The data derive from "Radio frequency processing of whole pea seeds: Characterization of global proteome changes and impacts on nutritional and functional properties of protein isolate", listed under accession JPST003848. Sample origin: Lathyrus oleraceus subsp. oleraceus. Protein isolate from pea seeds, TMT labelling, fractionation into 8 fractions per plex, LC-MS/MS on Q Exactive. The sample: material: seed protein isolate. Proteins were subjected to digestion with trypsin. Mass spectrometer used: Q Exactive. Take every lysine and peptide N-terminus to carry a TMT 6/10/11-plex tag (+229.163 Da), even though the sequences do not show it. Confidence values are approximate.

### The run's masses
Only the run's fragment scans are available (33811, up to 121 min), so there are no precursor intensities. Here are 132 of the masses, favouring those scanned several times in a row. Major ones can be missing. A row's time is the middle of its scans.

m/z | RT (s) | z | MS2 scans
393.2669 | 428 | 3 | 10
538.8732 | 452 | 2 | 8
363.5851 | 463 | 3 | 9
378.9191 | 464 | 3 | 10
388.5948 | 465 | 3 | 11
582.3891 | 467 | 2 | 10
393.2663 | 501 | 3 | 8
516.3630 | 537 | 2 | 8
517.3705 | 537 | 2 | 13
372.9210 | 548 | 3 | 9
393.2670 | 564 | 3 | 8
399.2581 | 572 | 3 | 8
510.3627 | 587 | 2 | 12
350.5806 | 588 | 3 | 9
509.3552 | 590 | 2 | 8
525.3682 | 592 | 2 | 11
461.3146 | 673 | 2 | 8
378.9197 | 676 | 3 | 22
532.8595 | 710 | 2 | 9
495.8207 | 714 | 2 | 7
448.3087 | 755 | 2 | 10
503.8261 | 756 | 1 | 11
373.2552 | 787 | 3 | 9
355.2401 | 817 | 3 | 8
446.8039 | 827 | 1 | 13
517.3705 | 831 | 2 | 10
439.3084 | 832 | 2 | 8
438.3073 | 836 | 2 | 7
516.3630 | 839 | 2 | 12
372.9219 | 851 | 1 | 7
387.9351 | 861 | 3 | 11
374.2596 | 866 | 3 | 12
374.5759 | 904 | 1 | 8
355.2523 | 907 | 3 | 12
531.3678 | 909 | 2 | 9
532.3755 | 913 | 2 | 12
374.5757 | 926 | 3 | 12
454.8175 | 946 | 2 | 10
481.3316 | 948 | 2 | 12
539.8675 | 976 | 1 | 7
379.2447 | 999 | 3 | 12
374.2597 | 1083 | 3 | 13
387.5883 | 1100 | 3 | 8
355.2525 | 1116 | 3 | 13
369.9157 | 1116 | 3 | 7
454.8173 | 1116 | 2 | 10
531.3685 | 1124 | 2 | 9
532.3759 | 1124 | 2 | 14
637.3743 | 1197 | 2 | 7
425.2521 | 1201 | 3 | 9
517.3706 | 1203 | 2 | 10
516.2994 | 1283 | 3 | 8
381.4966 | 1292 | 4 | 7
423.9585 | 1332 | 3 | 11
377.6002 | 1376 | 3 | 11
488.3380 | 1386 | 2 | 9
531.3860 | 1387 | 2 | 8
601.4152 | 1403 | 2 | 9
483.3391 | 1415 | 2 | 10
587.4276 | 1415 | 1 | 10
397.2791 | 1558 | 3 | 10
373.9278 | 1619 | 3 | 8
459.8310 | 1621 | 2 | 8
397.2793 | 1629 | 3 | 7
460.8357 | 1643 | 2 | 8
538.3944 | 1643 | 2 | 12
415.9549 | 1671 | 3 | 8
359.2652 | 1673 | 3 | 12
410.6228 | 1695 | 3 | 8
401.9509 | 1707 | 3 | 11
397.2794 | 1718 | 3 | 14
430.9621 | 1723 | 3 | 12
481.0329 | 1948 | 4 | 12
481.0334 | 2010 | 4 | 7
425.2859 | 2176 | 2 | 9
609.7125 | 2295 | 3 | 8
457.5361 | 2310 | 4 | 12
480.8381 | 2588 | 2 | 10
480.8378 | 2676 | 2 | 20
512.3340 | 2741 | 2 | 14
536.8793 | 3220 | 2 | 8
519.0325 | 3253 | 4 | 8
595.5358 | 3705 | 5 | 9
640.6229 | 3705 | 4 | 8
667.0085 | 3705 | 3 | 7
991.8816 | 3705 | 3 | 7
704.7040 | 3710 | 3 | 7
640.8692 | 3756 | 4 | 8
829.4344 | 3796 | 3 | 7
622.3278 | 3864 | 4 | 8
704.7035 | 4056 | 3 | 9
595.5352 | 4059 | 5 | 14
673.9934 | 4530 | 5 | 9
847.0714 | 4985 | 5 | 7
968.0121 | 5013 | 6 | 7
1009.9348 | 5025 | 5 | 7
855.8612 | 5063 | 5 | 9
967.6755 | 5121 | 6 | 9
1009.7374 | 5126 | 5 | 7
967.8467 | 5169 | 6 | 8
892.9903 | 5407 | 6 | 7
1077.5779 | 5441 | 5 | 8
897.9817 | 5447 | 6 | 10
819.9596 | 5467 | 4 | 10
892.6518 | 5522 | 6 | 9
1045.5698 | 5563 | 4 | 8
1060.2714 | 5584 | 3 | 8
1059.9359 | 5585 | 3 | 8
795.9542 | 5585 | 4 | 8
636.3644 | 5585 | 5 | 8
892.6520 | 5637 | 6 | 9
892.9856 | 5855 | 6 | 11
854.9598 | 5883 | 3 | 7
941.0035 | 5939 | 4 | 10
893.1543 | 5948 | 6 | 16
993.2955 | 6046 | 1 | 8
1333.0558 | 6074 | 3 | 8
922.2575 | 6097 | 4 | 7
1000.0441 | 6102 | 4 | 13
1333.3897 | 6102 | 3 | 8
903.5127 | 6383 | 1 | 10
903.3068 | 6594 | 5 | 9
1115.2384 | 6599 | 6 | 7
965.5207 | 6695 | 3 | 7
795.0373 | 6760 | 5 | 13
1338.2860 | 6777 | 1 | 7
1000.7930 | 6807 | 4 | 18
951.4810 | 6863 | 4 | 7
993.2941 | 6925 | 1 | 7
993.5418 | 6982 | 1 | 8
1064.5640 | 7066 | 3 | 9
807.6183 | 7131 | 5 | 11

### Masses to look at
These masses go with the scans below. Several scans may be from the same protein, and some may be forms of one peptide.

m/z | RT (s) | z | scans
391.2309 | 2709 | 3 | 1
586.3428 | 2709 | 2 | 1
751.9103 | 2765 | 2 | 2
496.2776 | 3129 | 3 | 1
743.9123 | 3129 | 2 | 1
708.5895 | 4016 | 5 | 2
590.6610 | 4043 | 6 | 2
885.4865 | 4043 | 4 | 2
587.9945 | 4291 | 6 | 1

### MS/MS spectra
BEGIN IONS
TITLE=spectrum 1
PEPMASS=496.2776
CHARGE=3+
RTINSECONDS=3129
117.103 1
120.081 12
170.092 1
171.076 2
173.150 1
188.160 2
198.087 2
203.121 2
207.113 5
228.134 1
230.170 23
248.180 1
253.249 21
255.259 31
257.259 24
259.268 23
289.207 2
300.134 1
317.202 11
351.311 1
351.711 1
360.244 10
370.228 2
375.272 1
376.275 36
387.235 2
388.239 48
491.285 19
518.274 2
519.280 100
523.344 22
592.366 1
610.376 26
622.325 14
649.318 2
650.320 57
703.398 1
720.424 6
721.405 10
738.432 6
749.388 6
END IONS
Assigned peaks:
| m/z | ion |
|---|---|
| 376.275 | y1 +K |
| 523.344 | y2 +F |
| 610.376 | y3 +S |
| 738.432 | y4 +Q |
| 317.202 | b1 +S |
| 388.239 | b2 +A |
| 519.280 | b3 +M |
| 650.320 | b4 +M |
| 749.388 | b5 +V |
| 592.366 | y3-H2O |
| 720.424 | y4-H2O |
| 721.405 | y4-NH3 |
| 370.228 | b2-H2O |
| 289.207 | a1 |
| 360.244 | a2 |
| 491.285 | a3 |
| 622.325 | a4 |
| 228.134 | int VQ |
| 120.081 | F immonium |
| 230.170 | whole tag |
Sequences that fit:
1. SAMMVQSFK, firm
Protein: Oil body-associated protein 2A (KIW84_015179, A0A9D5BQ22)

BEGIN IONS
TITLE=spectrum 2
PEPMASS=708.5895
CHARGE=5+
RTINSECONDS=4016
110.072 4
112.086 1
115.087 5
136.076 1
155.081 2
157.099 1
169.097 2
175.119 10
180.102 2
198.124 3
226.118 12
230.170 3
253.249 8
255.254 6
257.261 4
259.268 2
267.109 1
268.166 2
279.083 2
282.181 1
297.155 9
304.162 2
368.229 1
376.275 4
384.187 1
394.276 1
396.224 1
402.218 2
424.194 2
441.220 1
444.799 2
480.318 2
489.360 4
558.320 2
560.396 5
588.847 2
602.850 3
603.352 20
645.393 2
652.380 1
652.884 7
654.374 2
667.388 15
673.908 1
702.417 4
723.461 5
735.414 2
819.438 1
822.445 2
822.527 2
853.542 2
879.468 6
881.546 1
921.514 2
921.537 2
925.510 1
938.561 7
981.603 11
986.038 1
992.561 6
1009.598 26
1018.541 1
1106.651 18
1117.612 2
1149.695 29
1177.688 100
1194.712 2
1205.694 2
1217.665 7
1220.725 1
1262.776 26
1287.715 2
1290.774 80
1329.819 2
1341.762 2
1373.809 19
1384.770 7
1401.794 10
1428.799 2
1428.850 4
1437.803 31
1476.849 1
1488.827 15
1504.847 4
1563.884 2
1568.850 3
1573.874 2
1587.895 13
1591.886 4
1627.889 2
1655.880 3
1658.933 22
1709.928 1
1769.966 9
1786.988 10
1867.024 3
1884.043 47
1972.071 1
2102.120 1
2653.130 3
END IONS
Assigned peaks:
| m/z | ion |
|---|---|
| 175.119 | y1 +R |
| 304.162 | y2 +E |
| 441.220 | y3 +H |
| 667.388 | y5 +LL |
| 879.468 | y7 +PD |
| 1401.794 | y12 |
| 1488.827 | y13 +S |
| 1587.895 | y14 +V |
| 1658.933 | y15 +A |
| 1786.988 | y16 +Q |
| 1884.043 | y17 +P |
| 986.038 | y18 2+ +S |
| 2102.120 | y19 +M |
| 402.218 | b2 +GD |
| 558.320 | b3 +R |
| 881.546 | b6 +LPL |
| 938.561 | b7 +G |
| 1009.598 | b8 +A |
| 1106.651 | b9 +P |
| 1177.688 | b10 +A |
| 1290.774 | b11 +L |
| 1437.803 | b12 +M(+15.99) |
| 1568.850 | b13 +M |
| 1655.880 | b14 +S |
| 424.194 | y3-NH3 |
| 1018.541 | y8-NH3 |
| 1117.612 | y9-NH3 |
| 1287.715 | y11-NH3 |
| 1384.770 | y12-NH3 |
| 1769.966 | y16-NH3 |
| 1867.024 | y17-NH3 |
| 654.374 | b4-NH3 |
| 921.537 | b7-NH3 |
| 1373.809 | b12-CH4SO |
| 1504.847 | b13-CH4SO |
| 1591.886 | b14-CH4SO |
| 819.438 | b14-H2O 2+ |
| 853.542 | a6 |
| 981.603 | a8 |
| 1149.695 | a10 |
| 1262.776 | a11 |
| 1627.889 | a14 |
| 155.081 | int PG |
| 169.097 | int AP |
| 198.124 | int PQ-CO |
| 226.118 | int PQ |
| 267.109 | int HE |
| 268.166 | int PLG |
| 279.083 | int M(+15.99)M |
| 282.181 | int PAL |
| 297.155 | int PQA |
| 384.187 | int SPQA |
| 396.224 | int PQAV |
| 110.072 | H immonium |
| 112.086 | R-NH3 immonium |
| 230.170 | whole tag |
Sequences that fit:
1. GDRLPLGAPALM(+15.99)MSPQAVSPGLVRPDLLHER, good
2. GDRLPLGAPALMM(+15.99)SPQAVSPGLVRPDLLHER, speculative
Protein: Oil body-associated protein 2A (KIW84_015179, A0A9D5BQ22)

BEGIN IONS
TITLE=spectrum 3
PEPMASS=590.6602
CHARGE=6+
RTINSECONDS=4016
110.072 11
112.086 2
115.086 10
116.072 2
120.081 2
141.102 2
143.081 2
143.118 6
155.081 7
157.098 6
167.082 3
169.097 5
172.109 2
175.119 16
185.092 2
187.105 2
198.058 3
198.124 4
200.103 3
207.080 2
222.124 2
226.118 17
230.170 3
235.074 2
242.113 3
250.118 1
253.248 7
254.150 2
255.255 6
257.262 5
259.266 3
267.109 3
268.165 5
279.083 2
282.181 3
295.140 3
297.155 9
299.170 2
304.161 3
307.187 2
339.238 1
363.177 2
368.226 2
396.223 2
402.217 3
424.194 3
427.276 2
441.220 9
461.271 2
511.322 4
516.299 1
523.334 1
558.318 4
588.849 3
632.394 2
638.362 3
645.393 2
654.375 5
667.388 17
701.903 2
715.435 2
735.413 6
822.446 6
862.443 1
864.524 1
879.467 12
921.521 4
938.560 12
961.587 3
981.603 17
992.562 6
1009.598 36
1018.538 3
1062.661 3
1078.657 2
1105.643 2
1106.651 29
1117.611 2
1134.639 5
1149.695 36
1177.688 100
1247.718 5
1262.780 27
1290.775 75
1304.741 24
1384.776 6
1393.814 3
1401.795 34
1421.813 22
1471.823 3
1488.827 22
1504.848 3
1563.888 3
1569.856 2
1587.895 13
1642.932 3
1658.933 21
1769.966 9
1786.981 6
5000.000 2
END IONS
Same neutral mass as scan 2, in a different charge state and at about the same time. A modification may sit on another residue here, which would move the fragments between the two sites. Shared peaks include scan 2's y3, y5, y7, y12, y13, y14, y15 and y16.
Assigned peaks:
| m/z | ion |
|---|---|
| 175.119 | y1 +R |
| 304.161 | y2 +E |
| 441.220 | y3 +H |
| 667.388 | y5 +LL |
| 879.467 | y7 +PD |
| 1134.639 | y9 +VR |
| 1247.718 | y10 +L |
| 1304.741 | y11 +G |
| 1401.795 | y12 +P |
| 1488.827 | y13 +S |
| 1587.895 | y14 +V |
| 1658.933 | y15 +A |
| 1786.981 | y16 +Q |
| 402.217 | b2 +GD |
| 558.318 | b3 +R |
| 938.560 | b7 |
| 1009.598 | b8 +A |
| 1106.651 | b9 +P |
| 1177.688 | b10 +A |
| 1290.775 | b11 +L |
| 1421.813 | b12 +M |
| 424.194 | y3-NH3 |
| 862.443 | y7-NH3 |
| 1018.538 | y8-NH3 |
| 1117.611 | y9-NH3 |
| 1384.776 | y12-NH3 |
| 1769.966 | y16-NH3 |
| 654.375 | b4-NH3 |
| 461.271 | b7-NH3 2+ |
| 1504.848 | b13-CH4SO |
| 981.603 | a8 |
| 1078.657 | a9 |
| 1149.695 | a10 |
| 1262.780 | a11 |
| 1393.814 | a12 |
| 141.102 | int AP-CO |
| 155.081 | int PG |
| 157.098 | int SP-CO |
| 167.082 | int SP-H2O |
| 169.097 | int AP |
| 172.109 | int QA-CO |
| 185.092 | int SP |
| 198.124 | int PQ-CO |
| 200.103 | int QA |
| 207.080 | int M(+15.99)S-CO |
| 226.118 | int PQ |
| 235.074 | int M(+15.99)S |
| 242.113 | int SPG |
| 267.109 | int HE |
| 268.165 | int PLG |
| 279.083 | int MM(+15.99) |
| 282.181 | int PAL |
| 297.155 | int PQA |
| 299.170 | int QAV |
| 396.223 | int PQAV |
| 523.334 | int PGLVR |
| 110.072 | H immonium |
| 112.086 | R-NH3 immonium |
| 230.170 | whole tag |
Sequences that fit:
1. GDRLPLGAPALMM(+15.99)SPQAVSPGLVRPDLLHER, good
Protein: Oil body-associated protein 2A (KIW84_015179, A0A9D5BQ22)

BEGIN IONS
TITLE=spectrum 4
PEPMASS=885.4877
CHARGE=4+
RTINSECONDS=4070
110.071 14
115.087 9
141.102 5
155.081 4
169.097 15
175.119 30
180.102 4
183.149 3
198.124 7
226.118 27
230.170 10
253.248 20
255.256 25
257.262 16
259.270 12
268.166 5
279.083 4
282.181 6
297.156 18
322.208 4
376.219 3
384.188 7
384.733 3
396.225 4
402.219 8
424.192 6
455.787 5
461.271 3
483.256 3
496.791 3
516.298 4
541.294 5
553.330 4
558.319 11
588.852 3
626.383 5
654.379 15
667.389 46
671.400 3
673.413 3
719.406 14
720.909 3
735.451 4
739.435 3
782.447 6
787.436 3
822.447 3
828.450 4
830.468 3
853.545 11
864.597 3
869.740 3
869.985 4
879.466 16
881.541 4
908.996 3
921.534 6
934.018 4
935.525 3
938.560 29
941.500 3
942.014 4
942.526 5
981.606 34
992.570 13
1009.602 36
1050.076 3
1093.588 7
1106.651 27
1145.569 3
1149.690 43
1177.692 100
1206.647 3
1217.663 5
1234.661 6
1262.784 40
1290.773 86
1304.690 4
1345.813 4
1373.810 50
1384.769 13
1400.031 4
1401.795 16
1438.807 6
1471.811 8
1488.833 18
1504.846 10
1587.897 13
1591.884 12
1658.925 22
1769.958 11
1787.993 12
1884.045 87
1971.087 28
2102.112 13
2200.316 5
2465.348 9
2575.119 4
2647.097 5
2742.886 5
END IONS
The same neutral mass as scan 3, at another charge. A modification may sit on another residue here, which would move the fragments between the two sites. Shared peaks include scan 3's b11, y1, y5, y7, y12, y13, y14 and y15.
Assigned peaks:
| m/z | ion |
|---|---|
| 175.119 | y1 +R |
| 667.389 | y5 |
| 879.466 | y7 +PD |
| 1401.795 | y12 |
| 1488.833 | y13 +S |
| 1587.897 | y14 +V |
| 1658.925 | y15 +A |
| 1884.045 | y17 +PQ |
| 942.526 | y17 2+ |
| 1971.087 | y18 +S |
| 2102.112 | y19 +M |
| 402.219 | b2 +GD |
| 558.319 | b3 +R |
| 671.400 | b4 +L |
| 384.733 | b5 2+ +P |
| 881.541 | b6 +L |
| 938.560 | b7 +G |
| 1009.602 | b8 +A |
| 1106.651 | b9 +P |
| 1177.692 | b10 +A |
| 1290.773 | b11 +L |
| 719.406 | b12 2+ +M(+15.99) |
| 828.450 | b14 2+ +MS |
| 424.192 | y3-NH3 |
| 1384.769 | y12-NH3 |
| 1471.811 | y13-NH3 |
| 1769.958 | y16-NH3 |
| 934.018 | y17-NH3 2+ |
| 541.294 | b3-NH3 |
| 654.379 | b4-NH3 |
| 376.219 | b5-NH3 2+ |
| 921.534 | b7-NH3 |
| 461.271 | b7-NH3 2+ |
| 992.570 | b8-NH3 |
| 496.791 | b8-NH3 2+ |
| 1373.810 | b12-CH4SO |
| 1504.846 | b13-CH4SO |
| 1591.884 | b14-CH4SO |
| 853.545 | a6 |
| 981.606 | a8 |
| 1149.690 | a10 |
| 1262.784 | a11 |
| 141.102 | int AP-CO |
| 155.081 | int PG |
| 169.097 | int AP |
| 198.124 | int PQ-CO |
| 226.118 | int PQ |
| 268.166 | int PLG |
| 279.083 | int M(+15.99)M |
| 282.181 | int PAL |
| 297.156 | int PQA |
| 384.188 | int SPQA |
| 396.225 | int PQAV |
| 483.256 | int PQAVS |
| 110.071 | H immonium |
| 230.170 | whole tag |
Sequences that fit:
1. GDRLPLGAPALM(+15.99)MSPQAVSPGLVRPDLLHER, good
2. GDRLPLGAPALMM(+15.99)SPQAVSPGLVRPDLLHER, speculative
Protein: Oil body-associated protein 2A (KIW84_015179, A0A9D5BQ22)

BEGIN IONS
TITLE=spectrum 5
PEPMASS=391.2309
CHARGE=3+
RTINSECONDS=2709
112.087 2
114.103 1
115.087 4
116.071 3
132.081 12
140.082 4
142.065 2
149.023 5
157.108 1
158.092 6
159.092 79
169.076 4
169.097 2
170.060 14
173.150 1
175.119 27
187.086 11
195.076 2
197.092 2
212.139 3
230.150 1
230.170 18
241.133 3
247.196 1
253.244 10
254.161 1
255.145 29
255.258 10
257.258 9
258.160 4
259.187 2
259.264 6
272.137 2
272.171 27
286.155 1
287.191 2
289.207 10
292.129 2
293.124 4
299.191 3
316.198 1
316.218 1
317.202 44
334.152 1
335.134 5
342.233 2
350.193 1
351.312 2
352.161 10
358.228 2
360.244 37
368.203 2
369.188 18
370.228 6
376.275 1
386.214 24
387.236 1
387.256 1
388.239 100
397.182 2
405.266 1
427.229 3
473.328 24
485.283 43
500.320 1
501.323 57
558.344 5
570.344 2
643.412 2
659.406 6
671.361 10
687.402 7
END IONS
Assigned peaks:
| m/z | ion |
|---|---|
| 175.119 | y1 +R |
| 272.171 | y2 +P |
| 386.214 | y3 +N |
| 485.283 | y4 +V |
| 671.361 | y5 +W |
| 317.202 | b1 +S |
| 388.239 | b2 +A |
| 501.323 | b3 +L |
| 687.402 | b4 +W |
| 157.108 | y1-H2O |
| 158.092 | y1-NH3 |
| 254.161 | y2-H2O |
| 255.145 | y2-NH3 |
| 368.203 | y3-H2O |
| 369.188 | y3-NH3 |
| 370.228 | b2-H2O |
| 289.207 | a1 |
| 360.244 | a2 |
| 473.328 | a3 |
| 659.406 | a4 |
| 258.160 | int WV-CO |
| 286.155 | int WV |
| 112.087 | R-NH3 immonium |
| 159.092 | W immonium |
| 230.170 | whole tag |
Sequences that fit:
1. SALWVNPR, firm
Protein: Oil body-associated protein 2A (KIW84_015179, A0A9D5BQ22)

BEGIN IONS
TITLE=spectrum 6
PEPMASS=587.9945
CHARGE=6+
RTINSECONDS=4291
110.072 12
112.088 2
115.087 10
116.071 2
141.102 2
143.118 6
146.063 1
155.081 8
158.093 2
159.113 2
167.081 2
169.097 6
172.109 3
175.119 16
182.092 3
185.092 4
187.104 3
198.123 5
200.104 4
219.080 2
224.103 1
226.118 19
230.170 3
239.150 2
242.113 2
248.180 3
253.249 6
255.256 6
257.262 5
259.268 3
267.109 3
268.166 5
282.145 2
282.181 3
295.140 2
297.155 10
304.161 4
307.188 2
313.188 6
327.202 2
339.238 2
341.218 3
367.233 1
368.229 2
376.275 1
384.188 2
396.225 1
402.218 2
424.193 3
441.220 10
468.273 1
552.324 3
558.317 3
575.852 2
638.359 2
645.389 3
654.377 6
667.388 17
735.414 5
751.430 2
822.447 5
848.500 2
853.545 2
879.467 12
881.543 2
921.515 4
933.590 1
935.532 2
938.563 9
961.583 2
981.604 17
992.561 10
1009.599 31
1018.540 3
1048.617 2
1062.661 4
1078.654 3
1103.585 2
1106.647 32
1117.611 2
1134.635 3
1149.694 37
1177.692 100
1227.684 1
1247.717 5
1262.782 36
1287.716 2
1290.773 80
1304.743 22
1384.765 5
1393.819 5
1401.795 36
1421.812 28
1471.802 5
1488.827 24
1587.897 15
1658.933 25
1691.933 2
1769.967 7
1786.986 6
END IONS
Compared with scan 2, this peptide measures about 15.99 Da lighter. The peaks in common include scan 2's y3, y5, y7, y12, y13, y14, y15 and y16. Shifted by that mass: scan 2's b12 to 1421.812.
Assigned peaks:
| m/z | ion |
|---|---|
| 175.119 | y1 +R |
| 304.161 | y2 +E |
| 441.220 | y3 +H |
| 667.388 | y5 +LL |
| 879.467 | y7 +PD |
| 1134.635 | y9 +VR |
| 1247.717 | y10 +L |
| 1304.743 | y11 +G |
| 1401.795 | y12 +P |
| 1488.827 | y13 +S |
| 1587.897 | y14 +V |
| 1658.933 | y15 +A |
| 1786.986 | y16 +Q |
| 402.218 | b2 +GD |
| 558.317 | b3 +R |
| 881.543 | b6 +LPL |
| 938.563 | b7 +G |
| 1009.599 | b8 +A |
| 1106.647 | b9 +P |
| 1177.692 | b10 +A |
| 1290.773 | b11 +L |
| 1421.812 | b12 +M |
| 158.093 | y1-NH3 |
| 424.193 | y3-NH3 |
| 1018.540 | y8-NH3 |
| 1117.611 | y9-NH3 |
| 1287.716 | y11-NH3 |
| 1384.765 | y12-NH3 |
| 1471.802 | y13-NH3 |
| 1769.967 | y16-NH3 |
| 654.377 | b4-NH3 |
| 327.202 | b4-H2O 2+ |
| 751.430 | b5-NH3 |
| 853.545 | a6 |
| 981.604 | a8 |
| 1078.654 | a9 |
| 1149.694 | a10 |
| 1262.782 | a11 |
| 1393.819 | a12 |
| 141.102 | int AP-CO |
| 155.081 | int PG |
| 167.081 | int SP-H2O |
| 169.097 | int AP |
| 172.109 | int QA-CO |
| 185.092 | int SP |
| 198.123 | int PQ-CO |
| 200.104 | int QA |
| 219.080 | int MS |
| 224.103 | int SPG-H2O |
| 226.118 | int PQ |
| 242.113 | int SPG |
| 267.109 | int HE |
| 268.166 | int PLG |
| 282.181 | int PAL |
| 297.155 | int PQA |
| 367.233 | int PGLV |
| 384.188 | int SPQA |
| 396.225 | int PQAV |
| 110.072 | H immonium |
| 112.088 | R-NH3 immonium |
| 230.170 | whole tag |
Sequences that fit:
1. GDRLPLGAPALMMSPQAVSPGLVRPDLLHER, firm
Protein: Oil body-associated protein 2A (KIW84_015179, A0A9D5BQ22)

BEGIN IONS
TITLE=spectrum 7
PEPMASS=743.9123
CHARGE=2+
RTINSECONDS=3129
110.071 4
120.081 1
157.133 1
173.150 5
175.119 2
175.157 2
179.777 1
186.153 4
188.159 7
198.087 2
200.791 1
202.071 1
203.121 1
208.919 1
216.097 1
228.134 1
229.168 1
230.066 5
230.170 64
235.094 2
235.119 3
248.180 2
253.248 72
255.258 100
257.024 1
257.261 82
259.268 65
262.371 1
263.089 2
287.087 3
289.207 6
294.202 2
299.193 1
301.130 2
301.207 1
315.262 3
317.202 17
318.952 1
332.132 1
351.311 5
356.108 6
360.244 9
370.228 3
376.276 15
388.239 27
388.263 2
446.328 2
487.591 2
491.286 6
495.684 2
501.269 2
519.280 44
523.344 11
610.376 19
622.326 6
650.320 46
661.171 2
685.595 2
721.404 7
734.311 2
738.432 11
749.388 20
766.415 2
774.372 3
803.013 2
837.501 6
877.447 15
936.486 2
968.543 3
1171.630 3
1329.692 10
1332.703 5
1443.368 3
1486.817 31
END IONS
Same neutral mass as scan 1, in a different charge state and at about the same time. The peaks in common include scan 1's b2, b3, b4, b5, y1, y2, y3 and y4.
Assigned peaks:
| m/z | ion |
|---|---|
| 376.276 | y1 +K |
| 523.344 | y2 +F |
| 610.376 | y3 +S |
| 738.432 | y4 +Q |
| 837.501 | y5 +V |
| 968.543 | y6 +M |
| 317.202 | b1 +S |
| 388.239 | b2 +A |
| 519.280 | b3 +M |
| 650.320 | b4 +M |
| 749.388 | b5 +V |
| 877.447 | b6 +Q |
| 721.404 | y4-NH3 |
| 370.228 | b2-H2O |
| 501.269 | b3-H2O |
| 289.207 | a1 |
| 360.244 | a2 |
| 491.286 | a3 |
| 622.326 | a4 |
| 1486.817 | precursor |
| 120.081 | F immonium |
| 230.170 | whole tag |
Sequences that fit:
1. SAMMVQSFK, firm
Protein: Oil body-associated protein 2A (KIW84_015179, A0A9D5BQ22)

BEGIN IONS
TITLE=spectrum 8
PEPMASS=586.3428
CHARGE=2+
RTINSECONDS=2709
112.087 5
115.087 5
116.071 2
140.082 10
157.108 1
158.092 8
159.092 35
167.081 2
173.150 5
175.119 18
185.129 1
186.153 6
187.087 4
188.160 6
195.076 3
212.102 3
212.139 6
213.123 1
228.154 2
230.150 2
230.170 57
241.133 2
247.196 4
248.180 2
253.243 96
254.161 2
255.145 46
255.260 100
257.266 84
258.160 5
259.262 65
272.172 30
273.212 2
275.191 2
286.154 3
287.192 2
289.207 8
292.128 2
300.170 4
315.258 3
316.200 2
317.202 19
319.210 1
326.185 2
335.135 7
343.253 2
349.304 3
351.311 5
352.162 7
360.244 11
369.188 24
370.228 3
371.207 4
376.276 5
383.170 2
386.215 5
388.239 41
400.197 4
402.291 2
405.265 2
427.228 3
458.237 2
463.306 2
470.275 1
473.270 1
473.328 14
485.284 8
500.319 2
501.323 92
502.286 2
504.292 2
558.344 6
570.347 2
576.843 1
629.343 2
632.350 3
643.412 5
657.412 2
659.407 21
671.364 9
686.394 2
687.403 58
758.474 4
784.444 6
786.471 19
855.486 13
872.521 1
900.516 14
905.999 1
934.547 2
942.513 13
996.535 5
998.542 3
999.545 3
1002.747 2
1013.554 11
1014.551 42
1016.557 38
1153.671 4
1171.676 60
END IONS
The same neutral mass as scan 5, at another charge and at about the same time. Shared peaks include that scan's b2, b3, b4, y1, y2, y3, y4 and y5.
Assigned peaks:
| m/z | ion |
|---|---|
| 175.119 | y1 +R |
| 272.172 | y2 +P |
| 386.215 | y3 +N |
| 485.284 | y4 +V |
| 671.364 | y5 +W |
| 784.444 | y6 +L |
| 855.486 | y7 +A |
| 317.202 | b1 +S |
| 388.239 | b2 +A |
| 501.323 | b3 +L |
| 687.403 | b4 +W |
| 786.471 | b5 +V |
| 900.516 | b6 +N |
| 157.108 | y1-H2O |
| 158.092 | y1-NH3 |
| 254.161 | y2-H2O |
| 255.145 | y2-NH3 |
| 369.188 | y3-NH3 |
| 370.228 | b2-H2O |
| 289.207 | a1 |
| 360.244 | a2 |
| 473.328 | a3 |
| 659.407 | a4 |
| 758.474 | a5 |
| 872.521 | a6 |
| 1171.676 | precursor |
| 371.207 | int ALW |
| 400.197 | int WVN |
| 470.275 | int ALWV |
| 112.087 | R-NH3 immonium |
| 159.092 | W immonium |
| 230.170 | whole tag |
Sequences that fit:
1. SALWVNPR, firm
Protein: Oil body-associated protein 2A (KIW84_015179, A0A9D5BQ22)

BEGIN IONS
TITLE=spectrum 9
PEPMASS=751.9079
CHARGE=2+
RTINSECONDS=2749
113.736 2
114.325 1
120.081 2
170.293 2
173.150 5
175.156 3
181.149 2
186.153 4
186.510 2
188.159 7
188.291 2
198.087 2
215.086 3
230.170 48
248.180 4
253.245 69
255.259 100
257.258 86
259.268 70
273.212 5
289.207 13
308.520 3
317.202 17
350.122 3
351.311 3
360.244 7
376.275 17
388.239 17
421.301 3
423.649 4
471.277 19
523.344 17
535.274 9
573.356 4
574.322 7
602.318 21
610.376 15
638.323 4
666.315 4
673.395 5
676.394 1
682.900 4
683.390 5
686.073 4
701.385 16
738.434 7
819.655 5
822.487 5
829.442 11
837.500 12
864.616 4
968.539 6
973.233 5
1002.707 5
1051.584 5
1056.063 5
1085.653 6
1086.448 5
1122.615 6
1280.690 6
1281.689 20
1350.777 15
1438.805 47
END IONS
Compared with scan 1, the neutral mass is about 15.99 Da heavier. The peaks in common include scan 1's b1, b2, y1, y2, y3 and y4. Moved by the same mass: that scan's b3 to 535.274, b4 to 666.315.
Assigned peaks:
| m/z | ion |
|---|---|
| 376.275 | y1 +K |
| 523.344 | y2 +F |
| 610.376 | y3 +S |
| 738.434 | y4 +Q |
| 837.500 | y5 +V |
| 968.539 | y6 +M |
| 317.202 | b1 +S |
| 388.239 | b2 +A |
| 535.274 | b3 +M(+15.99) |
| 666.315 | b4 +M |
| 1051.584 | y7-CH4SO |
| 1122.615 | y8-CH4SO |
| 471.277 | b3-CH4SO |
| 602.318 | b4-CH4SO |
| 701.385 | b5-CH4SO |
| 829.442 | b6-CH4SO |
| 289.207 | a1 |
| 360.244 | a2 |
| 638.323 | a4 |
| 120.081 | F immonium |
| 230.170 | whole tag |
Sequences that fit:
1. SAM(+15.99)MVQSFK, firm
Protein: Oil body-associated protein 2A (KIW84_015179, A0A9D5BQ22)

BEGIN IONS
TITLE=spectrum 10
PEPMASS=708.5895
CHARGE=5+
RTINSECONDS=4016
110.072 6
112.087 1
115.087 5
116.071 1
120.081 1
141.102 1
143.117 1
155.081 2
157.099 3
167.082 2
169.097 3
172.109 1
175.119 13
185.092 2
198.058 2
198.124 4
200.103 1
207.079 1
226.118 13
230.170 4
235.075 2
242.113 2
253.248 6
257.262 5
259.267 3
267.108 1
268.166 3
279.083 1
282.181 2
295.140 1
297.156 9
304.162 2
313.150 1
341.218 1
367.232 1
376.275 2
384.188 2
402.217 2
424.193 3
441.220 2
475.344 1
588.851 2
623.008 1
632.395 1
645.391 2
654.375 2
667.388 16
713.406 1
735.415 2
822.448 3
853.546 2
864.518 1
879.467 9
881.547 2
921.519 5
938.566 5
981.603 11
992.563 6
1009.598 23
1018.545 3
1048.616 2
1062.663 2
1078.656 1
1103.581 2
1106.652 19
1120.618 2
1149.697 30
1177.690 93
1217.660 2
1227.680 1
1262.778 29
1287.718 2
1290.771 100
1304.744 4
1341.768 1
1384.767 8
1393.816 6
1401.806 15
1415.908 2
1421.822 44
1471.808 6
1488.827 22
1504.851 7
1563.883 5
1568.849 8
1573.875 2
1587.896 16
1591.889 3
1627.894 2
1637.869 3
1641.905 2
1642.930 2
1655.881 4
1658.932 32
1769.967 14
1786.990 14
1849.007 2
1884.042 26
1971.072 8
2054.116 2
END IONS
Same precursor as scan 2 and at about the same time. A modification may sit on another residue here, which would move the fragments between the two sites. Recurring here: that scan's y5, y7, y12, y13, y14, y15, y16 and y17.
Assigned peaks:
| m/z | ion |
|---|---|
| 175.119 | y1 +R |
| 304.162 | y2 +E |
| 441.220 | y3 +H |
| 667.388 | y5 +LL |
| 879.467 | y7 +PD |
| 1304.744 | y11 |
| 1401.806 | y12 +P |
| 1488.827 | y13 +S |
| 1587.896 | y14 +V |
| 1658.932 | y15 +A |
| 1786.990 | y16 +Q |
| 1884.042 | y17 +P |
| 1971.072 | y18 +S |
| 402.217 | b2 +GD |
| 881.547 | b6 |
| 938.566 | b7 +G |
| 1009.598 | b8 +A |
| 1106.652 | b9 +P |
| 1177.690 | b10 +A |
| 1290.771 | b11 +L |
| 1421.822 | b12 +M |
| 1568.849 | b13 +M(+15.99) |
| 1655.881 | b14 +S |
| 424.193 | y3-NH3 |
| 1018.545 | y8-NH3 |
| 1287.718 | y11-NH3 |
| 1384.767 | y12-NH3 |
| 1471.808 | y13-NH3 |
| 1641.905 | y15-NH3 |
| 1769.967 | y16-NH3 |
| 2054.116 | y19-CH4SO |
| 654.375 | b4-NH3 |
| 864.518 | b6-NH3 |
| 1504.851 | b13-CH4SO |
| 1591.889 | b14-CH4SO |
| 1637.869 | b14-H2O |
| 853.546 | a6 |
| 981.603 | a8 |
| 1078.656 | a9 |
| 1149.697 | a10 |
| 1262.778 | a11 |
| 1393.816 | a12 |
| 1627.894 | a14 |
| 141.102 | int AP-CO |
| 155.081 | int PG |
| 157.099 | int SP-CO |
| 167.082 | int SP-H2O |
| 169.097 | int AP |
| 172.109 | int QA-CO |
| 185.092 | int SP |
| 198.124 | int PQ-CO |
| 200.103 | int QA |
| 207.079 | int M(+15.99)S-CO |
| 226.118 | int PQ |
| 235.075 | int M(+15.99)S |
| 242.113 | int SPG |
| 267.108 | int HE |
| 268.166 | int PLG |
| 279.083 | int MM(+15.99) |
| 282.181 | int PAL |
| 295.140 | int SPQ-H2O |
| 297.156 | int PQA |
| 313.150 | int SPQ |
| 367.232 | int PGLV |
| 384.188 | int SPQA |
| 110.072 | H immonium |
| 112.087 | R-NH3 immonium |
| 230.170 | whole tag |
Sequences that fit:
1. GDRLPLGAPALMM(+15.99)SPQAVSPGLVRPDLLHER, tentative
2. GDRLPLGAPALM(+15.99)MSPQAVSPGLVRPDLLHER, tentative
Protein: Oil body-associated protein 2A (KIW84_015179, A0A9D5BQ22)

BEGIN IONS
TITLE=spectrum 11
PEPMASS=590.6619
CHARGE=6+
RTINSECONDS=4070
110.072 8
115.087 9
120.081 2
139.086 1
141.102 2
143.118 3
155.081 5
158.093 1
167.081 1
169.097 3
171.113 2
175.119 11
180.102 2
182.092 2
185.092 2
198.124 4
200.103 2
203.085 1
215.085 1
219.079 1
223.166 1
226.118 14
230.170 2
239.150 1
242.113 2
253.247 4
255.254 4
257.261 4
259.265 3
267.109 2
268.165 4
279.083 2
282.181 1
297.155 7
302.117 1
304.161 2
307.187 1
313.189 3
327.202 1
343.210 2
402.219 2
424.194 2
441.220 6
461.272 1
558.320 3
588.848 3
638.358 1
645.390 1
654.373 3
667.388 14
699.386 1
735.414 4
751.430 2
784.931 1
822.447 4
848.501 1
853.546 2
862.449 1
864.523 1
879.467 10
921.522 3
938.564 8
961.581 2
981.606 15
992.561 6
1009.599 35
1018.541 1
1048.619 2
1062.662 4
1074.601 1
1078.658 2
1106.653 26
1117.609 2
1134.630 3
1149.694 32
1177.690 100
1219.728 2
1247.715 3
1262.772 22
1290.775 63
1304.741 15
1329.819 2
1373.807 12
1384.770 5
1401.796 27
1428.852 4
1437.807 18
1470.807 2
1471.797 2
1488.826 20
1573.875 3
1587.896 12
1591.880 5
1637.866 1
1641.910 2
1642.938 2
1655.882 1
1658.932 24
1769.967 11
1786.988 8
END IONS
The same neutral mass as scan 4, at another charge and at about the same time. Recurring here: that scan's b11, y1, y5, y7, y12, y13, y14 and y15.
Assigned peaks:
| m/z | ion |
|---|---|
| 175.119 | y1 +R |
| 304.161 | y2 +E |
| 441.220 | y3 +H |
| 667.388 | y5 +LL |
| 879.467 | y7 +PD |
| 1134.630 | y9 +VR |
| 1247.715 | y10 +L |
| 1304.741 | y11 +G |
| 1401.796 | y12 +P |
| 1488.826 | y13 +S |
| 1587.896 | y14 +V |
| 1658.932 | y15 +A |
| 1786.988 | y16 +Q |
| 402.219 | b2 +GD |
| 558.320 | b3 +R |
| 938.564 | b7 |
| 1009.599 | b8 +A |
| 1106.653 | b9 +P |
| 1177.690 | b10 +A |
| 1290.775 | b11 +L |
| 1437.807 | b12 +M(+15.99) |
| 784.931 | b13 2+ +M |
| 1655.882 | b14 +S |
| 158.093 | y1-NH3 |
| 424.194 | y3-NH3 |
| 862.449 | y7-NH3 |
| 1018.541 | y8-NH3 |
| 1117.609 | y9-NH3 |
| 1384.770 | y12-NH3 |
| 1470.807 | y13-H2O |
| 1471.797 | y13-NH3 |
| 1641.910 | y15-NH3 |
| 1769.967 | y16-NH3 |
| 654.373 | b4-NH3 |
| 327.202 | b4-H2O 2+ |
| 751.430 | b5-NH3 |
| 461.272 | b7-NH3 2+ |
| 1373.807 | b12-CH4SO |
| 1591.880 | b14-CH4SO |
| 1637.866 | b14-H2O |
| 981.606 | a8 |
| 1078.658 | a9 |
| 1149.694 | a10 |
| 1262.772 | a11 |
| 141.102 | int AP-CO |
| 143.118 | int LG-CO |
| 155.081 | int PG |
| 167.081 | int SP-H2O |
| 169.097 | int AP |
| 171.113 | int LG |
| 185.092 | int SP |
| 198.124 | int PQ-CO |
| 200.103 | int QA |
| 219.079 | int MS |
| 226.118 | int PQ |
| 242.113 | int SPG |
| 267.109 | int HE |
| 268.165 | int PLG |
| 279.083 | int M(+15.99)M |
| 282.181 | int PAL |
| 297.155 | int PQA |
| 110.072 | H immonium |
| 230.170 | whole tag |
Sequences that fit:
1. GDRLPLGAPALM(+15.99)MSPQAVSPGLVRPDLLHER, fair
2. GDRLPLGAPALMM(+15.99)SPQAVSPGLVRPDLLHER, speculative
Protein: Oil body-associated protein 2A (KIW84_015179, A0A9D5BQ22)

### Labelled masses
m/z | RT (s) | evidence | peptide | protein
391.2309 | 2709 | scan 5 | SALWVNPR | Oil body-associated protein 2A (A0A9D5BQ22)
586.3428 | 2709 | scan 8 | SALWVNPR | Oil body-associated protein 2A (A0A9D5BQ22)
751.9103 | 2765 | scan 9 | SAM(+15.99)MVQSFK | Oil body-associated protein 2A (A0A9D5BQ22)
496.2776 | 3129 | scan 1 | SAMMVQSFK | Oil body-associated protein 2A (A0A9D5BQ22)
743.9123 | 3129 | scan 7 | SAMMVQSFK | Oil body-associated protein 2A (A0A9D5BQ22)
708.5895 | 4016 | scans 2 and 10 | GDRLPLGAPALM(+15.99)MSPQAVSPGLVRPDLLHER (site uncertain) | Oil body-associated protein 2A (A0A9D5BQ22)
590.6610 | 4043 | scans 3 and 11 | GDRLPLGAPALMM(+15.99)SPQAVSPGLVRPDLLHER | Oil body-associated protein 2A (A0A9D5BQ22)
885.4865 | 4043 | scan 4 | GDRLPLGAPALM(+15.99)MSPQAVSPGLVRPDLLHER (site uncertain) | Oil body-associated protein 2A (A0A9D5BQ22)
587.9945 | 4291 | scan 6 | GDRLPLGAPALMMSPQAVSPGLVRPDLLHER | Oil body-associated protein 2A (A0A9D5BQ22)

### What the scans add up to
- Scans 1, 2, 3, 4, 5, 6, 7, 8, 9, 10 and 11: 3 peptides of Oil body-associated protein 2A (KIW84_015179, A0A9D5BQ22). These scans cover residues 34-42, 126-133 and 162-192 of its 246 residues.